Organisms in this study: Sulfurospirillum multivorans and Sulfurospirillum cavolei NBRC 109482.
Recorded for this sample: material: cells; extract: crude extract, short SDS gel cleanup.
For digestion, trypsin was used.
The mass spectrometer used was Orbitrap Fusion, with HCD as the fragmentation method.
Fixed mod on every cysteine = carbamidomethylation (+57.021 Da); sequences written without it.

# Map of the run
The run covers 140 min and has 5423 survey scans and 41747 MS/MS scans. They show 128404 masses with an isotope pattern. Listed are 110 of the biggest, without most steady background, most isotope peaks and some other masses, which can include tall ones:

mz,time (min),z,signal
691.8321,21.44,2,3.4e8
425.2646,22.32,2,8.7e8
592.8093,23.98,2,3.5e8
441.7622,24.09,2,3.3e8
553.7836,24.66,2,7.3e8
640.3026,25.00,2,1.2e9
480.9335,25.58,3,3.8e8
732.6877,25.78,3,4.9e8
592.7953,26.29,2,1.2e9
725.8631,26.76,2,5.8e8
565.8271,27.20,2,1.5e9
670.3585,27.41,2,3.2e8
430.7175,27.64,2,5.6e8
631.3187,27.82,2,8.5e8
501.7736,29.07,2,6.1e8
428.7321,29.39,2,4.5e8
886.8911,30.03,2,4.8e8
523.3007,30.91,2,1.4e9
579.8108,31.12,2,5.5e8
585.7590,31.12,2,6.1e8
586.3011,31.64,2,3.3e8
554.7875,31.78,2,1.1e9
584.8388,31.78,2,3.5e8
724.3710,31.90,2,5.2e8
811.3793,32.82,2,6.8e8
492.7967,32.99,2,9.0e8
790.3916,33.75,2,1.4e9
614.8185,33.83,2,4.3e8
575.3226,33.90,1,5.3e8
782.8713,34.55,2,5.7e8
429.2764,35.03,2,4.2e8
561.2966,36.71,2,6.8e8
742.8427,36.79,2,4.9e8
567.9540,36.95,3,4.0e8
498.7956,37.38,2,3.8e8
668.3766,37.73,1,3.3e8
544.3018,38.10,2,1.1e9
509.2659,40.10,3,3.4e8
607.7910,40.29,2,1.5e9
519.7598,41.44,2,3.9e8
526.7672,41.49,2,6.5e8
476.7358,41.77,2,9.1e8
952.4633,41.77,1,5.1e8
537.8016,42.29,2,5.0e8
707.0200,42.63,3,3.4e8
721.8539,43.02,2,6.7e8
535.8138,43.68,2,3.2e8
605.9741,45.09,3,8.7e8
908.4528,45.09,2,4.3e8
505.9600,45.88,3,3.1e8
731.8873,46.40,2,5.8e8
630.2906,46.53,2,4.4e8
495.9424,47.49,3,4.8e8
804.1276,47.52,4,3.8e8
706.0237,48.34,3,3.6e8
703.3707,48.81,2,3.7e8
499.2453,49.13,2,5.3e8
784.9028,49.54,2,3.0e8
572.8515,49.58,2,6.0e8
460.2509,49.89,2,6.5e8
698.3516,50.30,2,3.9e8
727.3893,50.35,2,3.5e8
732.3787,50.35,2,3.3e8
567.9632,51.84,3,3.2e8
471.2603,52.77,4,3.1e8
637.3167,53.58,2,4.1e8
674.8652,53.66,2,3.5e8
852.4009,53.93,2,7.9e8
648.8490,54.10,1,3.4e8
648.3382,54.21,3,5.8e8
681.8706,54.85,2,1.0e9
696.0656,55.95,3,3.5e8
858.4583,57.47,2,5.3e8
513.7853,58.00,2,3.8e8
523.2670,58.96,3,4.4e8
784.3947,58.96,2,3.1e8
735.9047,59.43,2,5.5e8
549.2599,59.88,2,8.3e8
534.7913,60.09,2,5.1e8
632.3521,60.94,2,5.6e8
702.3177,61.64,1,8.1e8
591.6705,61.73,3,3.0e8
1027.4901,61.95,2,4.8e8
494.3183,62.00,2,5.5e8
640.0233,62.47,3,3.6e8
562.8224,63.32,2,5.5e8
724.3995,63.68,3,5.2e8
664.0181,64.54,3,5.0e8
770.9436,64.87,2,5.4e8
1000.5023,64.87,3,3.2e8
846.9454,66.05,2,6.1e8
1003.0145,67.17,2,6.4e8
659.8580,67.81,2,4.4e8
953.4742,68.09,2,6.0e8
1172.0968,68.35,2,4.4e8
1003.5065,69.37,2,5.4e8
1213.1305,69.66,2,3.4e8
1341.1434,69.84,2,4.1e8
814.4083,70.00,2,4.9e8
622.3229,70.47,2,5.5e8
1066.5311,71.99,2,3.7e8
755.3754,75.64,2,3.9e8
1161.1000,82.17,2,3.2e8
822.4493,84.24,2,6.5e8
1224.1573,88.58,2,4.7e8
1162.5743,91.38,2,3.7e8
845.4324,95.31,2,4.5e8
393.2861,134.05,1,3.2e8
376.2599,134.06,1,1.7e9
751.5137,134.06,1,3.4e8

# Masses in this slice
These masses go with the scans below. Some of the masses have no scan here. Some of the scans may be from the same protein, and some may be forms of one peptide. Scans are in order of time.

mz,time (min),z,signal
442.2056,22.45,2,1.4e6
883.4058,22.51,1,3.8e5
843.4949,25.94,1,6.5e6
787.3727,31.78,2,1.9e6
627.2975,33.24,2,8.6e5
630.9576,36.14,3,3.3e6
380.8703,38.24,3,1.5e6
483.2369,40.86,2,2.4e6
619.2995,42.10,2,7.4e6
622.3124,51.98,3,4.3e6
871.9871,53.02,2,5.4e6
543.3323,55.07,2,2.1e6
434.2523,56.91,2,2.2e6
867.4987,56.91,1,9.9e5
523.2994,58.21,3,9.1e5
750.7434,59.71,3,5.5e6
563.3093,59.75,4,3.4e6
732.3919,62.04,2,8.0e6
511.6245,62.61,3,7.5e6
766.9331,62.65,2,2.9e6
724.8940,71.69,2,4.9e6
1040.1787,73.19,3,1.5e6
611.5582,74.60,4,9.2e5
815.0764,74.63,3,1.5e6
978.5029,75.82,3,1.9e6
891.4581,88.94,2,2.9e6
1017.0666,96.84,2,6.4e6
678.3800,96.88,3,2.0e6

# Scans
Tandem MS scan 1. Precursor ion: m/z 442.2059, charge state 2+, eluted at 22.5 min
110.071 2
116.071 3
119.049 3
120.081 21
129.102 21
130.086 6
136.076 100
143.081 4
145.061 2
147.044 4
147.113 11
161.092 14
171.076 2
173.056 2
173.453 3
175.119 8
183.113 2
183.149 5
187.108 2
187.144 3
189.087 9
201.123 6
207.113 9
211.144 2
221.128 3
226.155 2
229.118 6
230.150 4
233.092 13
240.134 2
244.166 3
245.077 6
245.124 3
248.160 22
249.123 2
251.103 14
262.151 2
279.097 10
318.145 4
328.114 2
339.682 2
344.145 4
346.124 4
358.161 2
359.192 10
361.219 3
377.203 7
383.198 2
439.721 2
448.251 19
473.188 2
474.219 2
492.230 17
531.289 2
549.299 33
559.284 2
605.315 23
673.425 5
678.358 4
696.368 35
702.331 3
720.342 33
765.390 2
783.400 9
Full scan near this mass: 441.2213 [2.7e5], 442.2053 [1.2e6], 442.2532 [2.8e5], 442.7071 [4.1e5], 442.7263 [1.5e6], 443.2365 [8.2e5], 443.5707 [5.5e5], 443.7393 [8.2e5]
Sequence: YDIDETK - 0.99
Annotation: 129.102 = y1-H2O, 130.086 = y1-NH3, 136.076 = immonium Y, 147.113 = y1, 201.123 = internal DI-CO, 229.118 = internal DI, 230.150 = y2-H2O, 245.077 = internal DE, 248.160 = y2, 251.103 = a2, 279.097 = b2, 328.114 = internal DET-H2O, 344.145 = internal DID, 346.124 = internal DET, 358.161 = internal IDE, 359.192 = y3-H2O, 377.203 = y3, 473.188 = internal DIDE, 474.219 = y4-H2O, 492.230 = y4, 605.315 = y5, 702.331 = y6-H2O, 720.342 = y6

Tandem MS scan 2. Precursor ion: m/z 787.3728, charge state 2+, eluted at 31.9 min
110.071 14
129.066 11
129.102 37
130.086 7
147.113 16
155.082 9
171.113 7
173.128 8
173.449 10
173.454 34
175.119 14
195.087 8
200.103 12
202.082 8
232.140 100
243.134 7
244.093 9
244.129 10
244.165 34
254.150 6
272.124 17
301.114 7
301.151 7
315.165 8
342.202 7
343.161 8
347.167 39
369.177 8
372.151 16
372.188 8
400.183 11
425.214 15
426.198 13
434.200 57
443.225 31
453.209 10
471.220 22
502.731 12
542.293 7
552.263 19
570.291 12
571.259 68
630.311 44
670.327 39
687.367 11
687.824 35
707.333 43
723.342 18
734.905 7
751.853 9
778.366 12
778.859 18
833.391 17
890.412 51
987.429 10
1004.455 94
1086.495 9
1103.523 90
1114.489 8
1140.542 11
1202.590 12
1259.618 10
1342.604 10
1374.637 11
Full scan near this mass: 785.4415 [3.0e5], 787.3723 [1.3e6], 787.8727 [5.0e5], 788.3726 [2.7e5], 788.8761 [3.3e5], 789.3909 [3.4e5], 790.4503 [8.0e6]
Sequence: unassigned

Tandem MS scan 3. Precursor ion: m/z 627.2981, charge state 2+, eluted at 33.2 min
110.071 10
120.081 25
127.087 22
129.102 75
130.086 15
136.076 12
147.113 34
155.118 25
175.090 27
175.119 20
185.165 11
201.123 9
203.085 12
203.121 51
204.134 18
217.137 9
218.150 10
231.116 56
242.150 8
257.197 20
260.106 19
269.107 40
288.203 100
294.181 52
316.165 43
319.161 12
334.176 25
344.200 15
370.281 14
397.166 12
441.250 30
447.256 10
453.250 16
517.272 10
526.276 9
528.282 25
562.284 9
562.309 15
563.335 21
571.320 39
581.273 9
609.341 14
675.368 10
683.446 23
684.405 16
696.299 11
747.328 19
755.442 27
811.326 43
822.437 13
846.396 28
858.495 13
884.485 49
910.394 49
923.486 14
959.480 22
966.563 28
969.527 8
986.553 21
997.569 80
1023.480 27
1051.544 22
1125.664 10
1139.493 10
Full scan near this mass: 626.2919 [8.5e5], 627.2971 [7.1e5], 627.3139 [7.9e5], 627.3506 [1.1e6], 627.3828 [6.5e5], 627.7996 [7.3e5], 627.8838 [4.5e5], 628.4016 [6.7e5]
Sequence: VMIVDDSM[Oxidation]ATR - 0.99
Annotation: 175.119 = y1, 203.121 = a2, 231.116 = b2, 344.200 = b3, 397.166 = y7-H2O^2+, 517.272 = y5-CH4SO, 581.273 = y5, 696.299 = y6, 747.328 = y7-CH4SO, 811.326 = y7, 846.396 = y8-CH4SO, 910.394 = y8, 959.480 = y9-CH4SO, 1023.480 = y9

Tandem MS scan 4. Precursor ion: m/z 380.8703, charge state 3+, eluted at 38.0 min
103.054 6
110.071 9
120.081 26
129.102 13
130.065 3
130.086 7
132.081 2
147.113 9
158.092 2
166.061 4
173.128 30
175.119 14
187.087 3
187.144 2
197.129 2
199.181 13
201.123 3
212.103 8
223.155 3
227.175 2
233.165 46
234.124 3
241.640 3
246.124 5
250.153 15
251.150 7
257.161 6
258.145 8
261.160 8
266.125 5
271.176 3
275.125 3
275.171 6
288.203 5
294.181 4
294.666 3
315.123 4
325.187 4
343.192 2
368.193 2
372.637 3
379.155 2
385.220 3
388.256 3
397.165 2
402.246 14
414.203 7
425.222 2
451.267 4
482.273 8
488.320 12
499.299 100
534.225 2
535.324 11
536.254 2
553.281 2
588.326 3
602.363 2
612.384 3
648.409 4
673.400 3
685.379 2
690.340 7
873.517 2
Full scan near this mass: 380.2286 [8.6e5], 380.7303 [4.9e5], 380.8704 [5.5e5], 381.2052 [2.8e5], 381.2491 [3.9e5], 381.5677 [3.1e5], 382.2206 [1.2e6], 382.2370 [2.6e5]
Sequence: SLLHHQMFK - 0.99
Annotation: 110.071 = immonium H, 120.081 = immonium F, 129.102 = y1-H2O, 130.086 = y1-NH3, 147.113 = y1, 173.128 = a2, 201.123 = b2, 294.181 = y2, 294.666 = b5^2+, 397.165 = internal HQM, 414.203 = y6^2+, 425.222 = y3, 451.267 = b4, 534.225 = internal HHQM, 536.254 = y4-NH3, 553.281 = y4, 588.326 = b5, 690.340 = y5

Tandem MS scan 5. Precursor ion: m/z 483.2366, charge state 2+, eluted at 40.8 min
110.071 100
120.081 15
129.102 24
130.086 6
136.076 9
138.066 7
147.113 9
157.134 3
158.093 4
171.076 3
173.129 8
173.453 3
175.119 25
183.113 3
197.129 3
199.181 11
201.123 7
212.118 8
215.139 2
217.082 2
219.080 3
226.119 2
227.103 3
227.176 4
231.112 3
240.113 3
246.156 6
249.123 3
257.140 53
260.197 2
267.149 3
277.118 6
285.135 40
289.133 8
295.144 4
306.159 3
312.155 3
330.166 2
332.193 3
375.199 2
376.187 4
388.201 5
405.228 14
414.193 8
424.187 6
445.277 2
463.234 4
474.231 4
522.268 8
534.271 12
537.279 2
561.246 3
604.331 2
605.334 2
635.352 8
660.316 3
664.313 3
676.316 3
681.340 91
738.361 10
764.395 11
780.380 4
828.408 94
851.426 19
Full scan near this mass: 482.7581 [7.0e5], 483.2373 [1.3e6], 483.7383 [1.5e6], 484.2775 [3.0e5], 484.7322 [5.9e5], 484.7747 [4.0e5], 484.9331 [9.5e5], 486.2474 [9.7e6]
Sequence: HFFEVMR - 0.99
Annotation: 110.071 = immonium H, 120.081 = immonium F, 158.093 = y1-NH3, 175.119 = y1, 249.123 = internal FE-CO, 257.140 = a2, 267.149 = internal FF-CO, 277.118 = internal FE, 285.135 = b2, 289.133 = y2-NH3, 295.144 = internal FF, 306.159 = y2, 376.187 = internal FEV, 388.201 = y3-NH3, 405.228 = y3, 414.193 = b3-H2O, 424.187 = internal FFE, 474.231 = prec-H2O^2+, 534.271 = y4, 561.246 = b4, 660.316 = b5, 664.313 = y5-NH3, 681.340 = y5, 828.408 = y6

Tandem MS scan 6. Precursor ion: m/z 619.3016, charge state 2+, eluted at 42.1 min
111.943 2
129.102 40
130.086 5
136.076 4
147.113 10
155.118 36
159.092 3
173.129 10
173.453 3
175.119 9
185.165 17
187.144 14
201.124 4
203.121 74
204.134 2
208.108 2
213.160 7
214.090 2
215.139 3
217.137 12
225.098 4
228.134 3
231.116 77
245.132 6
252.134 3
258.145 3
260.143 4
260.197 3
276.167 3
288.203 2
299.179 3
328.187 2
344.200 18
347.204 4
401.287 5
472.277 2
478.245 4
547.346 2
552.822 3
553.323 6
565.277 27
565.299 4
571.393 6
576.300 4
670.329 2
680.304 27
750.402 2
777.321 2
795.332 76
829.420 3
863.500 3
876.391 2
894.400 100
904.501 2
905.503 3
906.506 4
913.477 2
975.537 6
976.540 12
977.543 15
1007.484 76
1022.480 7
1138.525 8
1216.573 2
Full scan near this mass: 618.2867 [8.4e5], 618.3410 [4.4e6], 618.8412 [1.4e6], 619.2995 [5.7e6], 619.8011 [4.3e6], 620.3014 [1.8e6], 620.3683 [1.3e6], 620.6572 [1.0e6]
Compared with scan 3, the neutral mass is about 15.99 Da lighter. Recurring here: that scan's b2, b3 and y1. Moved by the same mass: scan 3's y5 to 565.277, y6 to 680.304, y7 to 795.332, y8 to 894.400, y9 to 1007.484.
Sequence: VMIVDDSMATR - 0.99
Annotation: 175.119 = y1, 185.165 = internal IV-CO, 203.121 = a2, 213.160 = internal IV, 217.137 = internal MI-CO, 231.116 = b2, 245.132 = internal MI, 276.167 = y2, 328.187 = internal IVD, 344.200 = b3, 347.204 = y3, 478.245 = y4, 565.277 = y5, 680.304 = y6, 777.321 = y7-H2O, 795.332 = y7, 876.391 = y8-H2O, 894.400 = y8, 1007.484 = y9, 1138.525 = y10

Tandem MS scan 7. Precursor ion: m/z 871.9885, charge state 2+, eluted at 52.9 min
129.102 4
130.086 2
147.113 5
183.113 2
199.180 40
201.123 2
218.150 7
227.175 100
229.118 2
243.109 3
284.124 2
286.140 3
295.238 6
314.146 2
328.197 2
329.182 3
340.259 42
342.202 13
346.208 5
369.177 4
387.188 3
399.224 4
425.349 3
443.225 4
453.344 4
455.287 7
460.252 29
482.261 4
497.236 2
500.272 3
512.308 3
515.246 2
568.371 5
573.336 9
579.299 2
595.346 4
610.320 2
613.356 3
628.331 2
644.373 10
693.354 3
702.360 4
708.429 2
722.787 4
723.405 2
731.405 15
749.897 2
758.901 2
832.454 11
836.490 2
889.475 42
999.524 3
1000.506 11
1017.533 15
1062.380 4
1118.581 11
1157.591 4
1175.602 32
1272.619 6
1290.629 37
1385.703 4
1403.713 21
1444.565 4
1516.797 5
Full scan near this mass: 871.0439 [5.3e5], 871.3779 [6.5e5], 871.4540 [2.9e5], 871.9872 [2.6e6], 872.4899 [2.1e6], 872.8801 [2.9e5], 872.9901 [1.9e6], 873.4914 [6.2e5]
Sequence: ILILDGTQGTSAINQAK - 0.99
Annotation: 129.102 = y1-H2O, 130.086 = y1-NH3, 147.113 = y1, 199.180 = a2, 201.123 = y2-NH3, 218.150 = y2, 227.175 = b2, 229.118 = internal LD, 243.109 = internal NQ, 286.140 = internal LDG, 314.146 = internal NQA, 328.197 = y3-H2O, 329.182 = y3-NH3, 340.259 = b3, 342.202 = internal ILD, 346.208 = y3, 387.188 = internal LDGT, 399.224 = internal ILDG, 425.349 = a4, 443.225 = y4-NH3, 453.344 = b4, 455.287 = internal LILD, 460.252 = y4, 568.371 = b5, 573.336 = y5, 579.299 = y12-H2O^2+, 644.373 = y6, 693.354 = y14-H2O^2+, 702.360 = y14^2+, 708.429 = b7-H2O, 731.405 = y7, 749.897 = y15-H2O^2+, 758.901 = y15^2+, 832.454 = y8, 836.490 = b8-H2O, 889.475 = y9, 999.524 = y10-H2O, 1000.506 = y10-NH3, 1017.533 = y10, 1118.581 = y11, 1157.591 = y12-H2O, 1175.602 = y12, 1272.619 = y13-H2O, 1290.629 = y13, 1385.703 = y14-H2O, 1403.713 = y14, 1516.797 = y15

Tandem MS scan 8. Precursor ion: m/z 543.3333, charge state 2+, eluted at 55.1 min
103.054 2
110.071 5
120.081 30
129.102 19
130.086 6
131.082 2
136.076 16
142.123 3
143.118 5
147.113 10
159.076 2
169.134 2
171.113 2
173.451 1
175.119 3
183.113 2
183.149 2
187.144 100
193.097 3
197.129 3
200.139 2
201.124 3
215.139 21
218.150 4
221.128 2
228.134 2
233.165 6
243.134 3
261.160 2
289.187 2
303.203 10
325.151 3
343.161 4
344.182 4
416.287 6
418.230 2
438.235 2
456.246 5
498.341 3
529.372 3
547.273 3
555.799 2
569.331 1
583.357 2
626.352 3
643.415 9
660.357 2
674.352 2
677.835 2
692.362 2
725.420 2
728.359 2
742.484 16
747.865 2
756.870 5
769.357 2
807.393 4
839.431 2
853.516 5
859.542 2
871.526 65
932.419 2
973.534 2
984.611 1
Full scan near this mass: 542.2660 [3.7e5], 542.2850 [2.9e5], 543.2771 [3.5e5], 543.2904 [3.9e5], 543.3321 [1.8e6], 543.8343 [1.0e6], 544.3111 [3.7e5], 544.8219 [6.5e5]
Sequence: TIEVNLLGVK - 0.99
Annotation: 129.102 = y1-H2O, 130.086 = y1-NH3, 143.118 = internal LG-CO, 147.113 = y1, 171.113 = internal LG, 187.144 = a2, 197.129 = b2-H2O, 200.139 = internal NL-CO, 215.139 = b2, 228.134 = internal NL, 243.134 = internal IE, 303.203 = y3, 325.151 = internal EVN-H2O, 343.161 = internal EVN, 344.182 = b3, 416.287 = y4, 456.246 = internal IEVN, 529.372 = y5, 643.415 = y6, 742.484 = y7, 853.516 = y8-H2O, 871.526 = y8, 984.611 = y9

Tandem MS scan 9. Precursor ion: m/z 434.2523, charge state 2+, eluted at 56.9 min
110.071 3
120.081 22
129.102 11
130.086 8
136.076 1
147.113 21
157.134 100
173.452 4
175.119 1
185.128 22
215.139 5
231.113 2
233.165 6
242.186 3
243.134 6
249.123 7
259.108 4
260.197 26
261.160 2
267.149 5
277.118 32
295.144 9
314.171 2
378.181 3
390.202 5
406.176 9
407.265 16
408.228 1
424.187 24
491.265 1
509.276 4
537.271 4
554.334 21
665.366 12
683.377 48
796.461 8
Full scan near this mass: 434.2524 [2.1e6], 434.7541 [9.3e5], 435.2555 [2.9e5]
Sequence: ALEFFIK - 0.99
Annotation: 120.081 = immonium F, 129.102 = y1-H2O, 130.086 = y1-NH3, 147.113 = y1, 157.134 = a2, 185.128 = b2, 215.139 = internal LE-CO, 233.165 = internal FI-CO, 242.186 = y2-H2O, 243.134 = internal LE, 249.123 = internal EF-CO, 259.108 = internal EF-H2O, 260.197 = y2, 261.160 = internal FI, 267.149 = internal FF-CO, 277.118 = internal EF, 295.144 = internal FF, 314.171 = b3, 390.202 = internal LEF, 406.176 = internal EFF-H2O, 407.265 = y3, 408.228 = internal FFI, 424.187 = internal EFF, 537.271 = internal LEFF, 554.334 = y4, 665.366 = y5-H2O, 683.377 = y5, 796.461 = y6

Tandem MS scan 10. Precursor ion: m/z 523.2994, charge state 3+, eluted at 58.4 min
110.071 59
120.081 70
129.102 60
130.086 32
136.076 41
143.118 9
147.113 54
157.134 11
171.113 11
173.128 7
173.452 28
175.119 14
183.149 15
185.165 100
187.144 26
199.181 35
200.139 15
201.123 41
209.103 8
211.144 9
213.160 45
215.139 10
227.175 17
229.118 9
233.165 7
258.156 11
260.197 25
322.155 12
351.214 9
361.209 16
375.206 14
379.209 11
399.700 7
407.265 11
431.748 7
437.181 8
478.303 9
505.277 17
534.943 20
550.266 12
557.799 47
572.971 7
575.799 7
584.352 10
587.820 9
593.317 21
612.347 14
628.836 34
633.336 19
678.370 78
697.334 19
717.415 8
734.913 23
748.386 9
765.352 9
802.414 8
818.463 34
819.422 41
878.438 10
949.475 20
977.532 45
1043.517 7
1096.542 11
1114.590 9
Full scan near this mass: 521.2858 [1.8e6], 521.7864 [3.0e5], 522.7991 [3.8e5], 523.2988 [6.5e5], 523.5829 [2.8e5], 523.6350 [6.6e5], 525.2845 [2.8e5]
Sequence: VLVAAHGEEALAFLK - 0.99
Annotation: 110.071 = immonium H, 120.081 = immonium F, 129.102 = y1-H2O, 130.086 = y1-NH3, 143.118 = internal VA-CO, 147.113 = y1, 171.113 = internal VA, 185.165 = a2, 209.103 = internal AH, 213.160 = b2, 260.197 = y2, 379.209 = internal VAAH, 407.265 = y3, 478.303 = y4, 557.799 = y10^2+, 593.317 = y11^2+, 628.836 = y12^2+, 678.370 = y13^2+, 734.913 = y14^2+, 977.532 = y9, 1114.590 = y10

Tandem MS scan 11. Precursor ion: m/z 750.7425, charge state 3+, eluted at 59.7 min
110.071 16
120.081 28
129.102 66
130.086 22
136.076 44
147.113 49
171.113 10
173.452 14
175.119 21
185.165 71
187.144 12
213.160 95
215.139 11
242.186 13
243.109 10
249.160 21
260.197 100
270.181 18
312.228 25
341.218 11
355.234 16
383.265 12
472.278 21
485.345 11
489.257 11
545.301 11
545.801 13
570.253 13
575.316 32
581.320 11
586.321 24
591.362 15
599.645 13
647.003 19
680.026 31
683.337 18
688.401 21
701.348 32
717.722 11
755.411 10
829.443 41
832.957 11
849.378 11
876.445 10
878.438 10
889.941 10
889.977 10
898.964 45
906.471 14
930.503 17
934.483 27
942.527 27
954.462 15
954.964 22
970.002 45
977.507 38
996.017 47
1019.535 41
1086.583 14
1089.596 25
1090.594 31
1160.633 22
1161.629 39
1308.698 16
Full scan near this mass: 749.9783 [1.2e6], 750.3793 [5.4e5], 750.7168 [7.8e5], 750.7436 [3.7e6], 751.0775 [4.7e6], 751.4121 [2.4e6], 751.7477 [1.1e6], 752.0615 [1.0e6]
Against scan 10, the neutral mass is about 682.33 Da heavier. Shared peaks include that scan's b2, y1 and y2. Shifted by that mass, divided by the ion's charge: that scan's y3 to 1089.596 (y9 here), y4 to 1160.633 (y10 here), y10^2+ to 898.964 (y16^2+ here), y11^2+ to 934.483 (y17^2+ here), y12^2+ to 970.002 (y18^2+ here).
Sequence: VLVAAHGEEALAFLKDNPDIK - 0.99
Annotation: 110.071 = immonium H, 120.081 = immonium F, 129.102 = y1-H2O, 130.086 = y1-NH3, 147.113 = y1, 171.113 = internal VA, 185.165 = a2, 213.160 = b2, 242.186 = y2-H2O, 260.197 = y2, 312.228 = b3, 355.234 = internal LVAA, 383.265 = b4, 472.278 = y4, 489.257 = b10^2+, 545.301 = y9^2+, 545.801 = b11^2+, 581.320 = b12^2+, 586.321 = y5, 591.362 = b6, 647.003 = y18^3+, 680.026 = y19^3+, 683.337 = y6-H2O, 701.348 = y6, 717.722 = y20^3+, 829.443 = y7, 832.957 = b16^2+, 889.977 = b17^2+, 898.964 = y16^2+, 906.471 = b9, 934.483 = y17^2+, 942.527 = y8, 970.002 = y18^2+, 977.507 = b10, 996.017 = b19^2+, 1019.535 = y19^2+, 1089.596 = y9, 1090.594 = b11, 1160.633 = y10, 1161.629 = b12, 1308.698 = b13

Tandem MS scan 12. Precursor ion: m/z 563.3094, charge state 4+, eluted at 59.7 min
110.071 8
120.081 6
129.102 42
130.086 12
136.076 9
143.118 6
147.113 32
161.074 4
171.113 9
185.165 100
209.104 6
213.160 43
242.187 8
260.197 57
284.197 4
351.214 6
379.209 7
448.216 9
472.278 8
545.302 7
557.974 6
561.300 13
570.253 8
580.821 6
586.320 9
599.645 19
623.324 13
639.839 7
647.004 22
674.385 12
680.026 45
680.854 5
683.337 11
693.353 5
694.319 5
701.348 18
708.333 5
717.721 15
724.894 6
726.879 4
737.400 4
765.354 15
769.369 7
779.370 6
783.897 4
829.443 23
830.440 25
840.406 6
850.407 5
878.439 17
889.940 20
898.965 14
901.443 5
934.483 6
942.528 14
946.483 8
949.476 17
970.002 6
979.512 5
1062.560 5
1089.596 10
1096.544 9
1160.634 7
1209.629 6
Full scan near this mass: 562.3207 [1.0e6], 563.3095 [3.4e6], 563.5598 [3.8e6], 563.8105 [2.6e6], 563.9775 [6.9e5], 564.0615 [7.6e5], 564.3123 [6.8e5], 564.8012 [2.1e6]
The same neutral mass as scan 11, at another charge and at about the same time. Recurring here: scan 11's y9^2+, y10, y16^2+, y17^2+, y18^2+, y18^3+, y19^3+ and y20^3+.
Sequence: VLVAAHGEEALAFLKDNPDIK - 0.99
Annotation: 110.071 = immonium H, 120.081 = immonium F, 129.102 = y1-H2O, 130.086 = y1-NH3, 143.118 = internal VA-CO, 147.113 = y1, 171.113 = internal VA, 185.165 = a2, 209.104 = internal AH, 213.160 = b2, 242.187 = y2-H2O, 260.197 = y2, 284.197 = internal LVA, 379.209 = internal VAAH, 472.278 = y4, 545.302 = y9^2+, 580.821 = y10^2+, 586.320 = y5, 599.645 = y16^3+, 623.324 = y17^3+, 647.004 = y18^3+, 680.026 = y19^3+, 683.337 = y6-H2O, 701.348 = y6, 717.721 = y20^3+, 737.400 = y13^2+, 829.443 = y7, 830.440 = y15^2+, 898.965 = y16^2+, 934.483 = y17^2+, 942.528 = y8, 970.002 = y18^2+, 1089.596 = y9, 1160.634 = y10

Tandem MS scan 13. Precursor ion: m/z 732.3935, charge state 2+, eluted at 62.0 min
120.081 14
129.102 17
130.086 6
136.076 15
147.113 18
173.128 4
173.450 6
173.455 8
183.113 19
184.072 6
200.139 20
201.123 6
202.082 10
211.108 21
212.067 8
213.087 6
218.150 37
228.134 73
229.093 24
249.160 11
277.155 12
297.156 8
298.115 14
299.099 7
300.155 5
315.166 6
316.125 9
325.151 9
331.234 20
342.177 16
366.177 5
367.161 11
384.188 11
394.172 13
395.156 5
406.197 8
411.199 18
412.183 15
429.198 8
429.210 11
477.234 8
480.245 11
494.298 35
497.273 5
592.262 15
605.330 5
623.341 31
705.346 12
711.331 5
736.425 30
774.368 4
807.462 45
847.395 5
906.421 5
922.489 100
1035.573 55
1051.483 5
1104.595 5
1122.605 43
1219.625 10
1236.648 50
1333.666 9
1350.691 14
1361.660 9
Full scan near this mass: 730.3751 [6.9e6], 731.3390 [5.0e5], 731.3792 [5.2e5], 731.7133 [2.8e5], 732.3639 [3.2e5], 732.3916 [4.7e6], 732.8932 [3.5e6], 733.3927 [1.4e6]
Sequence: INNSLDALEYIAK - 0.99
Annotation: 129.102 = y1-H2O, 130.086 = y1-NH3, 136.076 = immonium Y, 147.113 = y1, 184.072 = internal NS-H2O, 200.139 = a2, 201.123 = y2-NH3, 202.082 = internal NS, 211.108 = b2-NH3, 218.150 = y2, 228.134 = b2, 229.093 = internal NN, 249.160 = internal YI-CO, 277.155 = internal YI, 297.156 = internal NSL-H2O, 298.115 = internal NNS-H2O, 300.155 = internal LDA, 315.166 = internal NSL, 316.125 = internal NNS, 325.151 = b3-NH3, 331.234 = y3, 342.177 = b3, 406.197 = internal LEY, 411.199 = b4-H2O, 412.183 = b4-NH3, 429.198 = internal DALE, 429.210 = b4, 477.234 = internal ALEY, 494.298 = y4, 605.330 = y5-H2O, 623.341 = y5, 711.331 = b7-NH3, 736.425 = y6, 807.462 = y7, 922.489 = y8, 1035.573 = y9, 1104.595 = y10-H2O, 1122.605 = y10, 1219.625 = y11-NH3, 1236.648 = y11, 1333.666 = y12-NH3, 1350.691 = y12

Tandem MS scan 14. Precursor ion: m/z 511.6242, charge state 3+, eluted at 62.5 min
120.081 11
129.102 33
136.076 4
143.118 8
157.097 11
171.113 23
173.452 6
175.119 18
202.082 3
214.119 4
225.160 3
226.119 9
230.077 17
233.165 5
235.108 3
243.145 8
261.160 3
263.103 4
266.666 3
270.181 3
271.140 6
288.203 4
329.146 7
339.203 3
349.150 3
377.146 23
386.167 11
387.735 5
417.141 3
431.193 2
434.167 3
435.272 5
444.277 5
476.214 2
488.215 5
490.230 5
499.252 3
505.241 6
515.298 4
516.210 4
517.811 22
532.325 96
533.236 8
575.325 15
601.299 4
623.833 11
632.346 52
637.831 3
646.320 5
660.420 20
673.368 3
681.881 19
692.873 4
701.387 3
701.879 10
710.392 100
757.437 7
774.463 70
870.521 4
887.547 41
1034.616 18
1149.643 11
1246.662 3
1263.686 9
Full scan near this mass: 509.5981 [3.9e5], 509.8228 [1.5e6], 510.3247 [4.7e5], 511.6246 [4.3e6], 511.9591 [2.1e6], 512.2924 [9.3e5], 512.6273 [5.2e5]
Sequence: IGVNDFINKPFLR - 0.99
Annotation: 120.081 = immonium F, 129.102 = internal GV-CO, 143.118 = a2, 157.097 = internal GV, 171.113 = b2, 175.119 = y1, 202.082 = internal ND-CO, 214.119 = internal VN, 230.077 = internal ND, 233.165 = internal FI-CO, 235.108 = internal DF-CO, 243.145 = internal NK, 261.160 = internal FI, 263.103 = internal DF, 266.666 = y4^2+, 270.181 = b3, 271.140 = internal GVN, 288.203 = y2, 329.146 = internal VND, 377.146 = internal NDF, 386.167 = internal GVND, 387.735 = y6^2+, 435.272 = y3, 444.277 = y7^2+, 476.214 = internal VNDF, 490.230 = internal NDFI, 499.252 = b5, 515.298 = y4-NH3, 517.811 = y8^2+, 532.325 = y4, 575.325 = y9^2+, 623.833 = y10-NH3^2+, 632.346 = y10^2+, 646.320 = b6, 660.420 = y5, 673.368 = y11-NH3^2+, 681.881 = y11^2+, 701.387 = y12-H2O^2+, 701.879 = y12-NH3^2+, 710.392 = y12^2+, 757.437 = y6-NH3, 774.463 = y6, 870.521 = y7-NH3, 887.547 = y7, 1034.616 = y8, 1149.643 = y9, 1246.662 = y10-NH3, 1263.686 = y10

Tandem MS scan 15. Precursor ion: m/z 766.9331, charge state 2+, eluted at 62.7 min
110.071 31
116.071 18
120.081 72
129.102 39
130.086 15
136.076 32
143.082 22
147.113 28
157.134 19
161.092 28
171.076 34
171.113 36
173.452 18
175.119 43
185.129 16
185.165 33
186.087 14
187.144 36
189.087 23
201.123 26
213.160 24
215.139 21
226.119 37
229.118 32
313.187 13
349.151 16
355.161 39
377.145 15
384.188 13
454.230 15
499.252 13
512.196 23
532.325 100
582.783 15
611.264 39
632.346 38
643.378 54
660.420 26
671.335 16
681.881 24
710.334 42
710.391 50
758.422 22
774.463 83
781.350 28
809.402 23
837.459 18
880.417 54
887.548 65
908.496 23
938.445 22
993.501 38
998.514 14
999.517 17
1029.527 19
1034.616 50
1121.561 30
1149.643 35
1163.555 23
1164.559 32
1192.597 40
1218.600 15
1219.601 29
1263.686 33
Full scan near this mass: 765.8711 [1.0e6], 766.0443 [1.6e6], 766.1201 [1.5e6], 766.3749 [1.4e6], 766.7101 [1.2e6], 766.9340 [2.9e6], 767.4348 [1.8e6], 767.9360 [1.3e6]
The same neutral mass as scan 14, at another charge and at about the same time. Shared peaks include that scan's y6, y7, y8, y9, y10, y10^2+, y11^2+ and y12^2+.
Sequence: IGVNDFINKPFLR - 0.99
Annotation: 120.081 = immonium F, 171.113 = b2, 175.119 = y1, 377.145 = internal NDF, 499.252 = b5, 532.325 = y4, 632.346 = y10^2+, 660.420 = y5, 681.881 = y11^2+, 710.391 = y12^2+, 758.422 = prec-NH3^2+, 774.463 = y6, 887.548 = y7, 1034.616 = y8, 1149.643 = y9, 1263.686 = y10

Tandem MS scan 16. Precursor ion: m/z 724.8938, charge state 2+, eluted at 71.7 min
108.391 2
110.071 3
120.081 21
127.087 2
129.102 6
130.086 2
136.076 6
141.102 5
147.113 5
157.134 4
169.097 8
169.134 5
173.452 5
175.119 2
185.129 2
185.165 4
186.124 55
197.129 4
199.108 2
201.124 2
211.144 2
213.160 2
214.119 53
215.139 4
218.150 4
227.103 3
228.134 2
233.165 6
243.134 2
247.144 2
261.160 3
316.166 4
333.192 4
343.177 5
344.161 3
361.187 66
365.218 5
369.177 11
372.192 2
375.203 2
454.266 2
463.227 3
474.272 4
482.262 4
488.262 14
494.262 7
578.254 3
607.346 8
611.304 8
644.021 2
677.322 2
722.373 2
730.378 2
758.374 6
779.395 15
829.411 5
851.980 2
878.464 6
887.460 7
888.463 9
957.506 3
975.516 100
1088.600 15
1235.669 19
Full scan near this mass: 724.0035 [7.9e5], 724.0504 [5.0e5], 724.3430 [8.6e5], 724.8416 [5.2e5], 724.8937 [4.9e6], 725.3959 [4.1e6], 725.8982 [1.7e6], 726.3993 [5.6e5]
Sequence: NVFLPVGDIEFAK - 0.99
Annotation: 120.081 = immonium F, 129.102 = y1-H2O, 130.086 = y1-NH3, 147.113 = y1, 169.134 = internal PV-CO, 186.124 = a2, 197.129 = internal PV, 201.124 = y2-NH3, 211.144 = internal LP, 214.119 = b2, 215.139 = internal IE-CO, 218.150 = y2, 233.165 = internal FL-CO, 243.134 = internal IE, 247.144 = internal VF, 261.160 = internal FL, 333.192 = a3, 343.177 = b3-H2O, 344.161 = b3-NH3, 361.187 = b3, 365.218 = y3, 369.177 = internal PVGD, 474.272 = b4, 482.262 = internal PVGDI, 488.262 = y9^2+, 494.262 = y4, 607.346 = y5, 611.304 = internal PVGDIE, 722.373 = y6, 779.395 = y7, 878.464 = y8, 957.506 = y9-H2O, 975.516 = y9, 1088.600 = y10, 1235.669 = y11

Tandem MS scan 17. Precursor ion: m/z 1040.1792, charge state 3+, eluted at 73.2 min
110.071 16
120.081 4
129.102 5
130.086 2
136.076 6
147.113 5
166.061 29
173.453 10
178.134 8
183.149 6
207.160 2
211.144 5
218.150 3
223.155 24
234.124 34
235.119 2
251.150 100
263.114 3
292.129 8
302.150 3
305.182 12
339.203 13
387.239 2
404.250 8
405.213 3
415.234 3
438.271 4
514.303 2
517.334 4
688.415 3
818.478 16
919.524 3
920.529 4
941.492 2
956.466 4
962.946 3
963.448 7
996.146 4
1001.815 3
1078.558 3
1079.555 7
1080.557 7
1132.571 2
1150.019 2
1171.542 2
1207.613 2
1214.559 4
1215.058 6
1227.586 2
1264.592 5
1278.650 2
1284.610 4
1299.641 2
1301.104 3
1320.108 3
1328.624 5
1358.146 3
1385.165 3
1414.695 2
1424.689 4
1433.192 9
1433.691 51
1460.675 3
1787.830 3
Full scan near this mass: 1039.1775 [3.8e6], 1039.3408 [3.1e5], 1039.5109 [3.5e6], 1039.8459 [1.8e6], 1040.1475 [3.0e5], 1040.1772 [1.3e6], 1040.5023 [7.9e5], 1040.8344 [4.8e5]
Sequence: no peptide assigned
Seems to contain ions of: LHPLQVSWMVHGAAQCGYCTPGFIVSAK (3+, m/z 1038.85): 147.113 = y1, 218.150 = y2, 251.150 = b2, 305.182 = y3, 404.250 = y4, 517.334 = y5, 688.415 = b6, 818.478 = y8, 919.524 = y9, 1079.555 = y10, 1299.641 = y12

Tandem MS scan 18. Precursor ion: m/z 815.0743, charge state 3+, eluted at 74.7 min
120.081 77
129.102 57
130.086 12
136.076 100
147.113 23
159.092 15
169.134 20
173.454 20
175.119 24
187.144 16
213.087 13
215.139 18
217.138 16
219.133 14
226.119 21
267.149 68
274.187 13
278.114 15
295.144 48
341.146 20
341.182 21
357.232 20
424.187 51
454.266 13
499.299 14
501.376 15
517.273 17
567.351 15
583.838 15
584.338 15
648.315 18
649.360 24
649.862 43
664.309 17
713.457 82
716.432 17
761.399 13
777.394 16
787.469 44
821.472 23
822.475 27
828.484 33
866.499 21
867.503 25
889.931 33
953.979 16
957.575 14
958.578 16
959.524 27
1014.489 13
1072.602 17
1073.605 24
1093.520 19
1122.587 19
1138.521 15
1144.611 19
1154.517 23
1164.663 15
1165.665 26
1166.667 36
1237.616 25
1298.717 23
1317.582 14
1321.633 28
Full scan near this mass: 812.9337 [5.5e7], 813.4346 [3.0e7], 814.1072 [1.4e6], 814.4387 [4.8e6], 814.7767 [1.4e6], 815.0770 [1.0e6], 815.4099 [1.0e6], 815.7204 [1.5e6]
Sequence: FFEIKPDDTLDYMDPDKLLK - 0.99
Annotation: 120.081 = immonium F, 129.102 = y1-H2O, 130.086 = y1-NH3, 136.076 = immonium Y, 147.113 = y1, 187.144 = y3^2+, 213.087 = internal PD, 267.149 = a2, 295.144 = b2, 341.182 = internal KPD, 357.232 = y6^2+, 424.187 = b3, 454.266 = internal IKPD, 501.376 = y4, 567.351 = internal PDKLL, 713.457 = y6, 828.484 = y7, 889.931 = y15^2+, 953.979 = y16^2+, 959.524 = y8, 1093.520 = b9, 1122.587 = y9, 1237.616 = y10, 1321.633 = b11
Likely interfering peptide: ITGKEPDWSLYDDFLM[Oxidation]NEVR (3+, m/z 815.39): 175.119 = y1, 215.139 = b2, 274.187 = y2, 517.273 = y4, 664.309 = y5, 777.394 = y6, 1014.489 = b9, 1154.517 = y9, 1317.582 = y10

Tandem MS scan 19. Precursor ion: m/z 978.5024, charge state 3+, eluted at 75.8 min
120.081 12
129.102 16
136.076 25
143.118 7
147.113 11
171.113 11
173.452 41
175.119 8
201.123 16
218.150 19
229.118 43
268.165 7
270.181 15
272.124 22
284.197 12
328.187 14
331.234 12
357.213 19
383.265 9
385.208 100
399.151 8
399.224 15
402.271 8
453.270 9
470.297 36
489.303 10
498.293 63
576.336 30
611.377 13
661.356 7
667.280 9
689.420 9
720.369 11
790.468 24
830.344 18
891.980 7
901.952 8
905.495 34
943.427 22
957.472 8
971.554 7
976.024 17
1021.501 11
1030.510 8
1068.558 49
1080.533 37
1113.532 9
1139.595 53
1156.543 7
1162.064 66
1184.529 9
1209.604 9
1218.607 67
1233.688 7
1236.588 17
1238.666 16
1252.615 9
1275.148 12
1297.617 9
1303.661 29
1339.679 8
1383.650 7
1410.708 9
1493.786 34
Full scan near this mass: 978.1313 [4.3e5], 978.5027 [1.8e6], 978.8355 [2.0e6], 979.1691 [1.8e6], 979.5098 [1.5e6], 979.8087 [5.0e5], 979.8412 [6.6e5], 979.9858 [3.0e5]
Sequence: IDVGIIYTQQGHDPSAVAYDTISSAIAK - 0.99
Annotation: 129.102 = y1-H2O, 136.076 = immonium Y, 143.118 = internal GI-CO, 147.113 = y1, 171.113 = internal GI, 201.123 = a2, 218.150 = y2, 229.118 = b2, 270.181 = internal VGI, 272.124 = internal DVG, 284.197 = internal GII, 328.187 = b3, 331.234 = y3, 357.213 = a4, 383.265 = internal VGII, 385.208 = b4, 402.271 = y4, 470.297 = a5, 489.303 = y5, 498.293 = b5, 576.336 = y6, 611.377 = b6, 689.420 = y7, 790.468 = y8, 901.952 = y18^2+, 905.495 = y9, 957.472 = y19-NH3^2+, 1021.501 = y20-NH3^2+, 1068.558 = y10, 1080.533 = y21^2+, 1139.595 = y11, 1162.064 = y22^2+, 1209.604 = y23-H2O^2+, 1218.607 = y23^2+, 1238.666 = y12, 1275.148 = y24^2+, 1303.661 = y25^2+, 1410.708 = y27^2+, 1493.786 = y15

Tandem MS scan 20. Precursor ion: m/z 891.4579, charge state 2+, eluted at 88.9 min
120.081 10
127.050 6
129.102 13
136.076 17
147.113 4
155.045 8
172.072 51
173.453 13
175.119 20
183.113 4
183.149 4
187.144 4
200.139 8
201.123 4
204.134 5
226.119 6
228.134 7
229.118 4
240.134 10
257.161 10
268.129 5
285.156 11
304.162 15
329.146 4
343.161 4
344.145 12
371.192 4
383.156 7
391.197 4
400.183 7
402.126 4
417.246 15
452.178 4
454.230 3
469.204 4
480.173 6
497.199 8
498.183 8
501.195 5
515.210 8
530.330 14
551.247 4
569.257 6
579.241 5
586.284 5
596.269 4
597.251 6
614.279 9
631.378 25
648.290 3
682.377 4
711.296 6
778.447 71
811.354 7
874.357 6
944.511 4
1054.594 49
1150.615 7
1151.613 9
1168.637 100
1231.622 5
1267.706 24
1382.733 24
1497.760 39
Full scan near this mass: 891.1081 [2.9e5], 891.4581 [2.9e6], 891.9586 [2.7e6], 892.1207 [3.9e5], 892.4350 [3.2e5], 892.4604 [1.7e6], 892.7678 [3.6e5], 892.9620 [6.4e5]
Sequence: GNIDDVNYIFTLIER - 0.99
Annotation: 120.081 = immonium F, 136.076 = immonium Y, 155.045 = b2-NH3, 172.072 = b2, 175.119 = y1, 200.139 = internal NI-CO, 201.123 = internal ID-CO, 228.134 = internal NI, 229.118 = internal ID, 257.161 = a3, 268.129 = b3-NH3, 285.156 = b3, 304.162 = y2, 329.146 = internal DVN, 343.161 = internal NID, 344.145 = internal IDD, 383.156 = b4-NH3, 391.197 = internal NYI, 400.183 = b4, 417.246 = y3, 497.199 = b5-H2O, 498.183 = b5-NH3, 515.210 = b5, 530.330 = y4, 586.284 = a6, 596.269 = b6-H2O, 597.251 = b6-NH3, 614.279 = b6, 631.378 = y5, 711.296 = b7-NH3, 778.447 = y6, 874.357 = b8-NH3, 1054.594 = y8, 1151.613 = y9-NH3, 1168.637 = y9, 1267.706 = y10, 1382.733 = y11, 1497.760 = y12

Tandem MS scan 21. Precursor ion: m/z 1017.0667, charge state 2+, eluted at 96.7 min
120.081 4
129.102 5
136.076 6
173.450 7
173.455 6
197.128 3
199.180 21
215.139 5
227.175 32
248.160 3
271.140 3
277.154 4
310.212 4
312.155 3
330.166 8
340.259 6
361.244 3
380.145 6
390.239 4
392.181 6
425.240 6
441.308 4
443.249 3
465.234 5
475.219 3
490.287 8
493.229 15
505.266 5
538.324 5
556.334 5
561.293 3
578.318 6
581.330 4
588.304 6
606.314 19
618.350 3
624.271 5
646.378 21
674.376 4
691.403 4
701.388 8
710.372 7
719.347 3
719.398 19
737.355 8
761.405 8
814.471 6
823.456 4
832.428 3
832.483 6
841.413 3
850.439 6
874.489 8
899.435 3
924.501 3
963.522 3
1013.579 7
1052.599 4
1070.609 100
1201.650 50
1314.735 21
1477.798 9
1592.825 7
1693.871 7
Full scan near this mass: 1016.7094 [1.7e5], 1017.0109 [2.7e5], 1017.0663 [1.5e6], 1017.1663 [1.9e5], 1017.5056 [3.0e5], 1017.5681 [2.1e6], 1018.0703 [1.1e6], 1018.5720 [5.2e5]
Sequence: LILTDYLMPVIDGVELTK - 0.99
Annotation: 129.102 = y1-H2O, 136.076 = immonium Y, 197.128 = internal PV, 199.180 = a2, 215.139 = internal LT, 227.175 = b2, 248.160 = y2, 277.154 = internal YL, 310.212 = internal PVI, 312.155 = internal LTD-H2O, 330.166 = internal LTD, 340.259 = b3, 361.244 = y3, 380.145 = internal TDY, 392.181 = internal DYL, 425.240 = internal PVID, 441.308 = b4, 443.249 = internal ILTD, 490.287 = y4, 493.229 = internal LTDY, 538.324 = b5-H2O, 556.334 = b5, 581.330 = internal PVIDGV, 646.378 = y6, 691.403 = a6, 701.388 = b6-H2O, 719.398 = b6, 761.405 = y7, 814.471 = b7-H2O, 832.483 = b7, 874.489 = y8, 963.522 = b8, 1052.599 = y10-H2O, 1070.609 = y10, 1201.650 = y11, 1314.735 = y12, 1477.798 = y13, 1592.825 = y14, 1693.871 = y15

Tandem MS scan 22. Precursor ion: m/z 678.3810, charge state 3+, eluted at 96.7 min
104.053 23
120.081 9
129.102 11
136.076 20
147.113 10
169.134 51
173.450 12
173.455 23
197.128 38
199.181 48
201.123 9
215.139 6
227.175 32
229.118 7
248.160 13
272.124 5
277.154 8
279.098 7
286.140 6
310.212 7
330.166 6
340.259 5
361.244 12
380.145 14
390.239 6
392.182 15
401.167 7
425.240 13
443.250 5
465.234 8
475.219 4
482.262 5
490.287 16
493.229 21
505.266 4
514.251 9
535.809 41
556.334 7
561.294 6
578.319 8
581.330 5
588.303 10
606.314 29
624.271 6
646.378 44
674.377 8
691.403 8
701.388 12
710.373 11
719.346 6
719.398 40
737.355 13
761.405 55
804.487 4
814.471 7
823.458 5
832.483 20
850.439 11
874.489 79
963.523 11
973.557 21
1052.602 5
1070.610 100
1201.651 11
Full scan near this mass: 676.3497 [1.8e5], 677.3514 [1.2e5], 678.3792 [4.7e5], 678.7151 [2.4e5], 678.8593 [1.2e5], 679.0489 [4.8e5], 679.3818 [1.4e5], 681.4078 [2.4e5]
Same neutral mass as scan 21, in a different charge state and at about the same time. Recurring here: that scan's y2, y3, y4, y6, y7, y8, y10 and y11.
Sequence: LILTDYLMPVIDGVELTK - 0.99
Annotation: 104.053 = immonium M, 129.102 = y1-H2O, 136.076 = immonium Y, 147.113 = y1, 169.134 = internal PV-CO, 197.128 = internal PV, 199.181 = a2, 201.123 = internal ID-CO, 215.139 = internal LT, 227.175 = b2, 229.118 = internal ID, 248.160 = y2, 272.124 = internal DGV, 277.154 = internal YL, 279.098 = internal DY, 286.140 = internal IDG, 310.212 = internal PVI, 330.166 = internal LTD, 340.259 = b3, 361.244 = y3, 380.145 = internal TDY, 392.182 = internal DYL, 401.167 = internal DGVE, 425.240 = internal PVID, 443.250 = internal ILTD, 482.262 = internal PVIDG, 490.287 = y4, 493.229 = internal LTDY, 535.809 = y10^2+, 556.334 = b5, 581.330 = internal PVIDGV, 646.378 = y6, 691.403 = a6, 701.388 = b6-H2O, 719.398 = b6, 761.405 = y7, 804.487 = a7, 814.471 = b7-H2O, 832.483 = b7, 874.489 = y8, 963.523 = b8, 973.557 = y9, 1052.602 = y10-H2O, 1070.610 = y10, 1201.651 = y11

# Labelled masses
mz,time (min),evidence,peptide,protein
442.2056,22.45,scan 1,YDIDETK,Uncharacterized protein (A0AA86AN00)
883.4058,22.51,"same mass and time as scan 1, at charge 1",YDIDETK,Uncharacterized protein (A0AA86AN00)
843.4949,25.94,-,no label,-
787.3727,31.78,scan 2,no label,-
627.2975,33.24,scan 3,VMIVDDSM[Oxidation]ATR,diguanylate cyclase (A0AA86AME1)
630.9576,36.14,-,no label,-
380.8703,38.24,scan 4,SLLHHQMFK,diguanylate cyclase (A0AA86AME1)
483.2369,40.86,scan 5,HFFEVMR,diguanylate cyclase (A0AA86AME1)
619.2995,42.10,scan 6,VMIVDDSMATR,diguanylate cyclase (A0AA86AME1)
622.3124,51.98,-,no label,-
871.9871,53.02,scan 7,ILILDGTQGTSAINQAK,ftsY
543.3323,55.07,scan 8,TIEVNLLGVK,Uncharacterized protein (A0AA86AN00)
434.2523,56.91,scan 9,ALEFFIK,diguanylate cyclase (A0AA86AME1)
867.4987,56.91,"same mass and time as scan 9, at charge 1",ALEFFIK,diguanylate cyclase (A0AA86AME1)
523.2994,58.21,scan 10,VLVAAHGEEALAFLK,diguanylate cyclase (A0AA86AME1)
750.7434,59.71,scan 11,VLVAAHGEEALAFLKDNPDIK,diguanylate cyclase (A0AA86AME1)
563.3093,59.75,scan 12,VLVAAHGEEALAFLKDNPDIK,diguanylate cyclase (A0AA86AME1)
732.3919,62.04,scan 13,INNSLDALEYIAK,diguanylate cyclase (A0AA86AME1)
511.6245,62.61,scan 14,IGVNDFINKPFLR,diguanylate cyclase (A0AA86AME1)
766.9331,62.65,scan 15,IGVNDFINKPFLR,diguanylate cyclase (A0AA86AME1)
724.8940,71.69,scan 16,NVFLPVGDIEFAK,Uncharacterized protein (A0AA86AN00)
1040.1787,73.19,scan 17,no label,-
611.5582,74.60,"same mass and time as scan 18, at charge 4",FFEIKPDDTLDYMDPDKLLK,Uncharacterized protein (A0AA86AN00)
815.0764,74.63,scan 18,FFEIKPDDTLDYMDPDKLLK,Uncharacterized protein (A0AA86AN00)
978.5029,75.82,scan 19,IDVGIIYTQQGHDPSAVAYDTISSAIAK,ftsY
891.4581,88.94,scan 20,GNIDDVNYIFTLIER,diguanylate cyclase (A0AA86AME1)
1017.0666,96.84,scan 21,LILTDYLMPVIDGVELTK,diguanylate cyclase (A0AA86AME1)
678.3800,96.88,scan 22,LILTDYLMPVIDGVELTK,diguanylate cyclase (A0AA86AME1)

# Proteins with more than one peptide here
- Scans 1, 8, 16 and 18: 4 peptides of Uncharacterized protein (SMUL_1150, A0AA86AN00). These scans cover residues 8-27, 134-146, 160-166 and 187-196 of its 204 residues.
- Scans 3, 4, 5, 6, 9, 10, 11, 12, 13, 14, 15, 20, 21 and 22: 10 peptides of diguanylate cyclase (SMUL_0864, A0AA86AME1). These scans cover residues 105-119, 128-138, 143-190, 221-233, 240-252, 270-276 and 352-358 of its 417 residues.
- Scans 7 and 19: 2 peptides of Signal recognition particle receptor FtsY (ftsY, A0AA86E230). These scans cover residues 139-166 and 208-224 of its 294 residues.